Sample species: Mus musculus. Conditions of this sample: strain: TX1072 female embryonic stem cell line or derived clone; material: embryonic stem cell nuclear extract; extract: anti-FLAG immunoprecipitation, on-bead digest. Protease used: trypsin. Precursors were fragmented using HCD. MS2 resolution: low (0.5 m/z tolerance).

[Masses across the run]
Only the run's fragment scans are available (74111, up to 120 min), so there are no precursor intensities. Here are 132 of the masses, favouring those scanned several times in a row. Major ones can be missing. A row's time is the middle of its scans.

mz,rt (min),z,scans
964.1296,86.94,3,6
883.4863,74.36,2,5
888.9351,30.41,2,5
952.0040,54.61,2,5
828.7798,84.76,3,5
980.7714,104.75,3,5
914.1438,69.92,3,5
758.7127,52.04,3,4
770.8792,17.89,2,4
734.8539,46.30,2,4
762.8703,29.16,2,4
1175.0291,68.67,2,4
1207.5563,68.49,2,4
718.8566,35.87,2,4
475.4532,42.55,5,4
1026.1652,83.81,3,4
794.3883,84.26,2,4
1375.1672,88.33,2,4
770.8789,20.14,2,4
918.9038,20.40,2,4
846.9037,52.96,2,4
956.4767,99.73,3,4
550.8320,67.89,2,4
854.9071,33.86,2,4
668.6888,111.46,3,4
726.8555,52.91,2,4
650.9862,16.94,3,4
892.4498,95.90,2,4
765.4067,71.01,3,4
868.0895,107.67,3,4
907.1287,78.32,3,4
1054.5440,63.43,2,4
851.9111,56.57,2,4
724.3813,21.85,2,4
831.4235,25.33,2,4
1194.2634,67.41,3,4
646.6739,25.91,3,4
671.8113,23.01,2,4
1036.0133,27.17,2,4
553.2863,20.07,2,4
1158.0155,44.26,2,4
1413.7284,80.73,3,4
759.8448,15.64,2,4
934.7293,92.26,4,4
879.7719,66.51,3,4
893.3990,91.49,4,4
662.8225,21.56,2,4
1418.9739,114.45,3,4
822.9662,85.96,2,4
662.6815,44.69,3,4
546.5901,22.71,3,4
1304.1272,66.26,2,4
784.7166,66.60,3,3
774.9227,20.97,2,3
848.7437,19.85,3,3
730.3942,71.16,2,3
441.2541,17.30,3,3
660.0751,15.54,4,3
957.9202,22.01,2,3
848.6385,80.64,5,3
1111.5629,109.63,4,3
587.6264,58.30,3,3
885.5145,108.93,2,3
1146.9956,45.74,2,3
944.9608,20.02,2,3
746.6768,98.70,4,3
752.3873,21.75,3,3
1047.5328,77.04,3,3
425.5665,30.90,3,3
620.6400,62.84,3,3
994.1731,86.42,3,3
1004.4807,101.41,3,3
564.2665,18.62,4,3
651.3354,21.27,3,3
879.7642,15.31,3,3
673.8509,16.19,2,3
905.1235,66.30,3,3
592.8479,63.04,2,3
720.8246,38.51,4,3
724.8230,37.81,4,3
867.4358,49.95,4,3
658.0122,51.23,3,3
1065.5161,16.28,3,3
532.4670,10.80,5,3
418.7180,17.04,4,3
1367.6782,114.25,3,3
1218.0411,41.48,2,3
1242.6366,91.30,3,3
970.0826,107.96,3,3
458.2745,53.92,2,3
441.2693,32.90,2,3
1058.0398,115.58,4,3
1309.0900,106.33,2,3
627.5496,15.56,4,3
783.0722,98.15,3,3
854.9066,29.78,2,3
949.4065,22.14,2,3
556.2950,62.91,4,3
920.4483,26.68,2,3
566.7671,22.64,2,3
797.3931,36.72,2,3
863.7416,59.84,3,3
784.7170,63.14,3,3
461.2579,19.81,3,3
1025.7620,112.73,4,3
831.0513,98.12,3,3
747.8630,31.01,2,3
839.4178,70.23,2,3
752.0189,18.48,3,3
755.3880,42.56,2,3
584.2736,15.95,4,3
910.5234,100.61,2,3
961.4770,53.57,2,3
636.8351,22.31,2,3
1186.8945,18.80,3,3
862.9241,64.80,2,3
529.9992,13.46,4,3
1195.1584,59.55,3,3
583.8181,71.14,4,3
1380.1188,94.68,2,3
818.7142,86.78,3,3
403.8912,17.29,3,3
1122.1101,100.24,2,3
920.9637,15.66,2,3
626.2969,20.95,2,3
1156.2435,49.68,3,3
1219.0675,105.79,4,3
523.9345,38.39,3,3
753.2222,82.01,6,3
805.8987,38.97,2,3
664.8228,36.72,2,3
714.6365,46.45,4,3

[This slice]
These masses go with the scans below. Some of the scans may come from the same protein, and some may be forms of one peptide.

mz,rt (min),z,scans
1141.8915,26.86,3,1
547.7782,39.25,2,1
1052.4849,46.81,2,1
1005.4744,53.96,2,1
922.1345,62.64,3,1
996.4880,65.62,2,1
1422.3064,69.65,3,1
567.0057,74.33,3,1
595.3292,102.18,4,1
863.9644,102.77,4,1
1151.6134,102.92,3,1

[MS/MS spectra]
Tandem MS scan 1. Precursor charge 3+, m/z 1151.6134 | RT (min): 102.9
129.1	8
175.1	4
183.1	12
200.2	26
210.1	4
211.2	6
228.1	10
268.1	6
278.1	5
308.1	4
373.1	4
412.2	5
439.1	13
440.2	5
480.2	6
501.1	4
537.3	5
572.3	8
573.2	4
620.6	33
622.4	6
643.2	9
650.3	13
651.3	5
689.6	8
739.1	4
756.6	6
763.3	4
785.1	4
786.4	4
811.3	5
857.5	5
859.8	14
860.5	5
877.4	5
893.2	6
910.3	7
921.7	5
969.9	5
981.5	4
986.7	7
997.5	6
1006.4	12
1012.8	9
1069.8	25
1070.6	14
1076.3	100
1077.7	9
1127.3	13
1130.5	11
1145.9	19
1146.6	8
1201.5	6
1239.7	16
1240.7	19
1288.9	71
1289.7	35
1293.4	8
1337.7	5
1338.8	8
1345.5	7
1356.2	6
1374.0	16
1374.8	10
Ion assignments:
m/z 175.1: y1
m/z 200.2: a2
m/z 210.1: b2-H2O
m/z 211.2: b2-NH3
m/z 228.1: b2
m/z 308.1: b3-NH3
m/z 620.6: y10^2
m/z 643.2: y17^3
m/z 857.5: y6
m/z 877.4: b9
m/z 1012.8: y18^2
m/z 1069.8: y20^2
m/z 1070.6: b11-NH3
m/z 1076.3: y31^3
m/z 1127.3: y21^2 or b24-H2O^2
m/z 1145.9: parent-H2O^3
m/z 1239.7: y10
m/z 1288.9: y24^2
m/z 1337.7: y11-NH3
m/z 1345.5: y25^2
m/z 1374.0: y26^2
Proposed sequence: QVPLGPDGLPLLDGGPPLGSFADGPLDRHYLLR [90%]

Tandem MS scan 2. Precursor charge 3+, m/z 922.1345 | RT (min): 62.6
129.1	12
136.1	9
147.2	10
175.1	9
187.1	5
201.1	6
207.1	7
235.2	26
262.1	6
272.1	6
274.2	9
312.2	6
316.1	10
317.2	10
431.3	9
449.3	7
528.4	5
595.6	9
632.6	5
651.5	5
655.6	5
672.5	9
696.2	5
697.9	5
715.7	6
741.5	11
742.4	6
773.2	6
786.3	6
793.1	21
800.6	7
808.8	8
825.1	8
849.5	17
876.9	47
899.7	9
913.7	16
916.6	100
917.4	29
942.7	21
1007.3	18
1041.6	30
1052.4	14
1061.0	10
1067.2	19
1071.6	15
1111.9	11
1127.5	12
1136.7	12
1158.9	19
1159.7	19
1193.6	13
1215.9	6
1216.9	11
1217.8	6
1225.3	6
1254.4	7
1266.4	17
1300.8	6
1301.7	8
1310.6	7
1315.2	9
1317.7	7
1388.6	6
Ion assignments:
m/z 129.1: y1-H2O
m/z 136.1: immonium Y
m/z 147.2: y1
m/z 207.1: a2
m/z 235.2: b2
m/z 316.1: b3-H2O
m/z 431.3: b4-H2O
m/z 449.3: b4
m/z 528.4: b5-H2O
m/z 595.6: y10^2
m/z 672.5: y6-NH3
m/z 876.9: y24^3
m/z 913.7: b17^2
m/z 1052.4: y9
m/z 1158.9: y21^2
m/z 1317.7: y11
Proposed sequence: HPVDPVKANAAAYLQHLCFENEGIK [99%]

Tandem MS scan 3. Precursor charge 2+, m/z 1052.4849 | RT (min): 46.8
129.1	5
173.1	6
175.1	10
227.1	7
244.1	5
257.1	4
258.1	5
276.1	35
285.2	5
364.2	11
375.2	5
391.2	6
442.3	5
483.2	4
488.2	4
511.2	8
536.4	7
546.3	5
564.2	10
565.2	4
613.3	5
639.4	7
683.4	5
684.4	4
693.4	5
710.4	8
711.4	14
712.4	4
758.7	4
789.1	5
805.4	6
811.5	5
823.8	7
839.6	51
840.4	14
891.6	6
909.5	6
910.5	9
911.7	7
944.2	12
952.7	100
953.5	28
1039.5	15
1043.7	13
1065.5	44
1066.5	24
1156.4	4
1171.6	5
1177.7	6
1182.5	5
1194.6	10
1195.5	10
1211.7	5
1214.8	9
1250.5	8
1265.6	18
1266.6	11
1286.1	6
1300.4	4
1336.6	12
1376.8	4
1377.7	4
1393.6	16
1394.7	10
Ion assignments:
m/z 173.1: a2
m/z 175.1: y1
m/z 258.1: y2-H2O
m/z 276.1: y2
m/z 391.2: y3
m/z 488.2: y4-H2O
m/z 511.2: b9-H2O^2
m/z 536.4: a5
m/z 546.3: b5-H2O
m/z 564.2: b5
m/z 565.2: b5+i
m/z 683.4: a6
m/z 693.4: b6-H2O
m/z 711.4: b6
m/z 712.4: b6+i
m/z 805.4: y7
m/z 811.5: a7
m/z 839.6: y14^2
m/z 910.5: b8
m/z 952.7: y16^2
m/z 1039.5: b9
m/z 1043.7: parent-H2O^2
m/z 1065.5: y9
m/z 1066.5: y9+i
m/z 1194.6: y10
m/z 1265.6: y11
m/z 1266.6: y11+i
m/z 1393.6: y12
m/z 1394.7: y12+i
Proposed sequence: SLPEHFQAEPYGLEDDTR [99%]

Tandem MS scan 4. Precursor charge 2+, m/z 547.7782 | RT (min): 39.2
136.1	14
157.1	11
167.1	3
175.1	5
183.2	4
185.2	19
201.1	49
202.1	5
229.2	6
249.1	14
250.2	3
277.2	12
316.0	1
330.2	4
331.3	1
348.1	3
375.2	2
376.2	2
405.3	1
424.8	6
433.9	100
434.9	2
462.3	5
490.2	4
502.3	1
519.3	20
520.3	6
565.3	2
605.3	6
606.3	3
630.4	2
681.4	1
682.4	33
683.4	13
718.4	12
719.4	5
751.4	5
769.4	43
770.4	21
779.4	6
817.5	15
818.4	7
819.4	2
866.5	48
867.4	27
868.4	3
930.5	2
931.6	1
Ion assignments:
m/z 136.1: immonium Y
m/z 157.1: y1-H2O
m/z 175.1: y1
m/z 201.1: a2
m/z 229.2: b2
m/z 375.2: y3
m/z 433.9: y8^2
m/z 462.3: y4
m/z 490.2: y9^2
m/z 502.3: y5-NH3
m/z 519.3: y5
m/z 520.3: y5+i
m/z 605.3: a6
m/z 682.4: y6
m/z 683.4: y6+i
m/z 751.4: y7-H2O
m/z 769.4: y7
m/z 770.4: y7+i
m/z 866.5: y8
m/z 867.4: y8+i
Proposed sequence: DIPSYGSLSR [99%]

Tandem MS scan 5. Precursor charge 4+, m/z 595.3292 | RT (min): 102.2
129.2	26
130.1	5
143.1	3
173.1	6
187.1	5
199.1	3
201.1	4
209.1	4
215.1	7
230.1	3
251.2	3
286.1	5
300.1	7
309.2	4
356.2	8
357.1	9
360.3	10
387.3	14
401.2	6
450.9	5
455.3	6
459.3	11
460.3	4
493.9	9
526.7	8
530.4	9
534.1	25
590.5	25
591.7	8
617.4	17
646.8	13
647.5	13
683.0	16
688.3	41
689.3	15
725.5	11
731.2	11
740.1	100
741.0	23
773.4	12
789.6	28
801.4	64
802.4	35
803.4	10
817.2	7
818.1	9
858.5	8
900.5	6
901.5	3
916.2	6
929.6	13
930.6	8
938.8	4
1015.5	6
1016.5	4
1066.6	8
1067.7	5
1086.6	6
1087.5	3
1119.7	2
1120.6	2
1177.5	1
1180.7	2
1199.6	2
Ion assignments:
m/z 129.2: y1-H2O
m/z 230.1: y4^2
m/z 286.1: y2-NH3
m/z 309.2: y6^2
m/z 360.3: y3
m/z 401.2: b7^2
m/z 450.9: b8^2
m/z 459.3: y4
m/z 460.3: y4+i
m/z 493.9: y14^3
m/z 526.7: y15^3
m/z 530.4: y5
m/z 534.1: y10^2
m/z 590.5: y11^2
m/z 617.4: y6
m/z 646.8: y12^2
m/z 688.3: b6
m/z 689.3: b6+i
m/z 725.5: b13^2
m/z 740.1: y14^2
m/z 773.4: a7
m/z 789.6: y15^2
m/z 801.4: b7
m/z 802.4: b7+i
m/z 858.5: y8
m/z 900.5: b8
m/z 901.5: b8+i
m/z 916.2: b17-H2O^2
m/z 929.6: y9
m/z 930.6: y9+i
m/z 1015.5: b9
m/z 1016.5: b9+i
m/z 1066.6: y10
m/z 1067.7: y10+i
m/z 1086.6: b10
m/z 1087.5: b10+i
m/z 1199.6: b11
Proposed sequence: LRECEGLVDALLHALQSAVGRK [99%]

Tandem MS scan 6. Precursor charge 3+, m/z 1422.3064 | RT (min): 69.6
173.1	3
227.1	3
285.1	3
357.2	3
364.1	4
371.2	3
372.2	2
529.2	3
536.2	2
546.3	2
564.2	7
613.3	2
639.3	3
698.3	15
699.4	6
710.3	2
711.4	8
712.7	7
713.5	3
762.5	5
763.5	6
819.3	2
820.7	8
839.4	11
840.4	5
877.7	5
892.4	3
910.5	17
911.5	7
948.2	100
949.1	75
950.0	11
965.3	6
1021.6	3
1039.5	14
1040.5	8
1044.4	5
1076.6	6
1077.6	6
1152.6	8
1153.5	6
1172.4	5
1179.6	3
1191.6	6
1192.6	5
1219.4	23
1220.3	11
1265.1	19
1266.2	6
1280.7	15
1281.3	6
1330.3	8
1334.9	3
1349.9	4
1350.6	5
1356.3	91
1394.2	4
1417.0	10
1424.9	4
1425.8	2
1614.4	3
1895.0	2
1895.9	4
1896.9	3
Ion assignments:
m/z 173.1: a2
m/z 546.3: b5-H2O
m/z 564.2: b5
m/z 698.3: y6
m/z 699.4: y6+i
m/z 711.4: b6
m/z 839.4: b7
m/z 840.4: b7+i
m/z 910.5: y8 or b8
m/z 1039.5: y9 or b9
m/z 1152.6: y10
m/z 1153.5: y10+i
m/z 1219.4: y23^2
m/z 1280.7: y35^3
m/z 1394.2: b25^2
Proposed sequence: SLPEHFQAEPYGLEDDTRSLAADDEGGPDLEPDYSTATR [90%]

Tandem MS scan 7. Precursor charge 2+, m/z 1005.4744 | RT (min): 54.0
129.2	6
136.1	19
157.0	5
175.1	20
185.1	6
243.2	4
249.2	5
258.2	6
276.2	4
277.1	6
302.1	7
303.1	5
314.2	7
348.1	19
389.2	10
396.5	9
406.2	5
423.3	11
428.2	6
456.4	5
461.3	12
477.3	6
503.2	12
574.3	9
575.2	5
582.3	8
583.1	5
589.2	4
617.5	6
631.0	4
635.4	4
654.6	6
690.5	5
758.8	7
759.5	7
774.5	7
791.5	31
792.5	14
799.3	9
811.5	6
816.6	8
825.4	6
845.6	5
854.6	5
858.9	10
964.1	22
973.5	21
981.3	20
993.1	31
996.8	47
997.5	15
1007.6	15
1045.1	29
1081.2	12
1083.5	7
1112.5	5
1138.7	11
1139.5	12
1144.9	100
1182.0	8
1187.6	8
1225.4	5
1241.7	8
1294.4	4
Ion assignments:
m/z 157.0: y1-H2O
m/z 175.1: y1
m/z 302.1: b3
m/z 314.2: y2-NH3
m/z 389.2: b4
m/z 428.2: b5-H2O
m/z 461.3: y3-NH3
m/z 503.2: b6
m/z 574.3: b7
m/z 582.3: y9^2
m/z 690.5: y5
m/z 774.5: y6-NH3
m/z 791.5: y6
m/z 792.5: y6+i
m/z 811.5: y15^2
m/z 996.8: parent-H2O^2
Proposed sequence: [Acetyl]-AMGSGGAGSEQEDTVLFRR [99%]

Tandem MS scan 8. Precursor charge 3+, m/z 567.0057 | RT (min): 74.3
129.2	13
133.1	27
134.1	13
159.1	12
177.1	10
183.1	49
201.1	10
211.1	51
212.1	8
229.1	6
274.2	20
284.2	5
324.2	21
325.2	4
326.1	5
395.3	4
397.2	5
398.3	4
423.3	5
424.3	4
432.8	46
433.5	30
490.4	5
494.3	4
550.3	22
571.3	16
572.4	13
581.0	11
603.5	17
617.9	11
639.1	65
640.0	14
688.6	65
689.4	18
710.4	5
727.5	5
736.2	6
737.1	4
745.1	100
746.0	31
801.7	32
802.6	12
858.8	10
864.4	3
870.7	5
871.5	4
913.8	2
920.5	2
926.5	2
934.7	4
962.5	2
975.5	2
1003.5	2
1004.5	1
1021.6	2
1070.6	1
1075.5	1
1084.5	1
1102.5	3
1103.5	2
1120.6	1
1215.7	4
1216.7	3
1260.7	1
Ion assignments:
m/z 183.1: a2
m/z 211.1: b2
m/z 274.2: y2
m/z 324.2: b3
m/z 395.3: a4
m/z 423.3: b4
m/z 432.8: y7^2
m/z 490.4: y8^2
m/z 494.3: b5
m/z 603.5: y10^2
m/z 639.1: y11^2
m/z 688.6: y12^2
m/z 710.4: y6-NH3
m/z 727.5: y6
m/z 745.1: y13^2
m/z 801.7: y14^2
m/z 864.4: y7
Proposed sequence: PLLVALLDHPRAEVR [99%]

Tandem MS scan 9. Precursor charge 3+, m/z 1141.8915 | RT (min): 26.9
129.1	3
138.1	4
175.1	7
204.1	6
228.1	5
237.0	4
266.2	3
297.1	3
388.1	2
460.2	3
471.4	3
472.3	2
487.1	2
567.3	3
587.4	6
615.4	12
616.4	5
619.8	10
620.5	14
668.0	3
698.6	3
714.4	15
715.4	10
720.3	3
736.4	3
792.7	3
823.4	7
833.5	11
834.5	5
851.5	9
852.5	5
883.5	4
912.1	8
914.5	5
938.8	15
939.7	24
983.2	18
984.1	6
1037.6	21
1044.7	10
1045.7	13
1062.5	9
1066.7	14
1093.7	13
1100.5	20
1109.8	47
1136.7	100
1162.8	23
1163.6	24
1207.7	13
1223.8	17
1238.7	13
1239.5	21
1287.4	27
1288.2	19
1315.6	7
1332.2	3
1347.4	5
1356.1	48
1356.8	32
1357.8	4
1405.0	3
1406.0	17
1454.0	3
Ion assignments:
m/z 175.1: y1
m/z 228.1: b2
m/z 460.2: b4-H2O
m/z 587.4: a5
m/z 615.4: b5 or y12^2
m/z 714.4: b6
m/z 736.4: y7
m/z 833.5: y8
m/z 851.5: b7
m/z 938.8: y17^2 or b26-H2O^3
m/z 983.2: y27^3
m/z 1037.6: y28^3
m/z 1062.5: b18^2
m/z 1100.5: y11
m/z 1162.8: b20^2
m/z 1207.7: b10
m/z 1239.5: b22^2
m/z 1287.4: y24^2 or b23-H2O^2
m/z 1356.1: y25^2
Proposed sequence: NLSYHVHKEVPGADRYQEAEPGIPGSTTSQR [99%]

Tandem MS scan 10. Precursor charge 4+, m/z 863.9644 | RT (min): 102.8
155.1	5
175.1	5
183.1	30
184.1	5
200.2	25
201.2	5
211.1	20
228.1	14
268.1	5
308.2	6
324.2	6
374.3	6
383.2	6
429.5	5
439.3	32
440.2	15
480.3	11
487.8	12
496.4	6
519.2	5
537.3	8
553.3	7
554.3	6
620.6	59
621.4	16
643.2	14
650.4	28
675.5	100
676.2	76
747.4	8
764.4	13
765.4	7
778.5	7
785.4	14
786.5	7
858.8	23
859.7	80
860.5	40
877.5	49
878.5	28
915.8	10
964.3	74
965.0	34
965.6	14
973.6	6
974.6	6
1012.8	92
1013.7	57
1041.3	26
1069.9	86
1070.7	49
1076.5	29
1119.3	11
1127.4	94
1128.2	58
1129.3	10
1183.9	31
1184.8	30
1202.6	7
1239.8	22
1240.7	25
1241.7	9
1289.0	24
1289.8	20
The same neutral mass as scan 1, at another charge and at about the same time. Shared peaks include scan 1's b9, y1, y10, y10^2, y17^3, y18^2, y20^2 and y24^2.
Ion assignments:
m/z 175.1: y1
m/z 200.2: a2
m/z 211.1: b2-NH3
m/z 228.1: b2
m/z 308.2: b3-NH3
m/z 429.5: y6^2
m/z 487.8: b10^2
m/z 620.6: y10^2
m/z 643.2: y17^3
m/z 675.5: y18^3
m/z 747.4: b8-NH3
m/z 764.4: b8
m/z 765.4: b8+i
m/z 877.5: b9
m/z 878.5: b9+i
m/z 915.8: y16^2
m/z 964.3: y17^2
m/z 974.6: b10
m/z 1012.8: y18^2
m/z 1041.3: y19^2 or b22-H2O^2
m/z 1069.9: y20^2
m/z 1127.4: y21^2
m/z 1183.9: y22^2
m/z 1239.8: y10
m/z 1289.0: y24^2
Proposed sequence: QVPLGPDGLPLLDGGPPLGSFADGPLDRHYLLR [99%]

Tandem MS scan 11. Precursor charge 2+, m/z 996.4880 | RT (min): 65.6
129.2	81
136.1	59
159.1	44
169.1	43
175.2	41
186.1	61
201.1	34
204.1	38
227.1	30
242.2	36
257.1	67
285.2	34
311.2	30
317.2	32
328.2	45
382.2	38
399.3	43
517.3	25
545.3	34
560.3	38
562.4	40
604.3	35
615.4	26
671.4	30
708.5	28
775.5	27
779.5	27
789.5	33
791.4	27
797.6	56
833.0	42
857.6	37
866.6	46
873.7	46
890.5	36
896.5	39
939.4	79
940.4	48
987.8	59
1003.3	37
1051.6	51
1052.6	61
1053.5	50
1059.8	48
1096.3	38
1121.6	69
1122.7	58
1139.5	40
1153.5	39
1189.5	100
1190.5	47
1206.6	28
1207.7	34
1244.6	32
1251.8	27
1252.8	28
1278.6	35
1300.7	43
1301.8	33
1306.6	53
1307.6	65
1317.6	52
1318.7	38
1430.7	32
Ion assignments:
m/z 136.1: immonium Y
m/z 169.1: b2-NH3
m/z 186.1: b2
m/z 242.2: y2-H2O
m/z 257.1: b3
m/z 317.2: y3
m/z 328.2: b4
m/z 382.2: b5-NH3
m/z 399.3: b5
m/z 560.3: y5
m/z 775.5: a8
m/z 797.6: y13^2
m/z 833.0: y14^2
m/z 939.4: y8
m/z 987.8: parent-H2O^2
m/z 1052.6: y9
m/z 1189.5: y10
m/z 1190.5: y10+i
m/z 1317.6: y11
m/z 1318.7: y11+i
m/z 1430.7: y12
Proposed sequence: ANAAAYLQHLCFENEGIK [99%]

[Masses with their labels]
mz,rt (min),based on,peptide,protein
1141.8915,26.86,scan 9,NLSYHVHKEVPGADRYQEAEPGIPGSTTSQR,Arvcf
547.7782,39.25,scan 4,DIPSYGSLSR,Arvcf
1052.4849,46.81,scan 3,SLPEHFQAEPYGLEDDTR,Arvcf
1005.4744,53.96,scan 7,[Acetyl]-AMGSGGAGSEQEDTVLFRR,Smn1
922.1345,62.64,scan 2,HPVDPVKANAAAYLQHLCFENEGIK,Arvcf
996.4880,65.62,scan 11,ANAAAYLQHLCFENEGIK,Arvcf
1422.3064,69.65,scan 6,SLPEHFQAEPYGLEDDTRSLAADDEGGPDLEPDYSTATR,Arvcf
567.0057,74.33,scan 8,PLLVALLDHPRAEVR,Arvcf
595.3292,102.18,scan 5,LRECEGLVDALLHALQSAVGRK,Arvcf
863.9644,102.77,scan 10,QVPLGPDGLPLLDGGPPLGSFADGPLDRHYLLR,Arvcf
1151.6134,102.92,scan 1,QVPLGPDGLPLLDGGPPLGSFADGPLDRHYLLR,Arvcf

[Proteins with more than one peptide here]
- Scans 1, 2, 3, 4, 5, 6, 8, 9, 10 and 11: 9 peptides of Splicing regulator ARVCF (Arvcf, P98203). These scans cover residues 139-171, 199-208, 251-289, 371-395, 405-419, 542-563 and 579-609 of its 962 residues.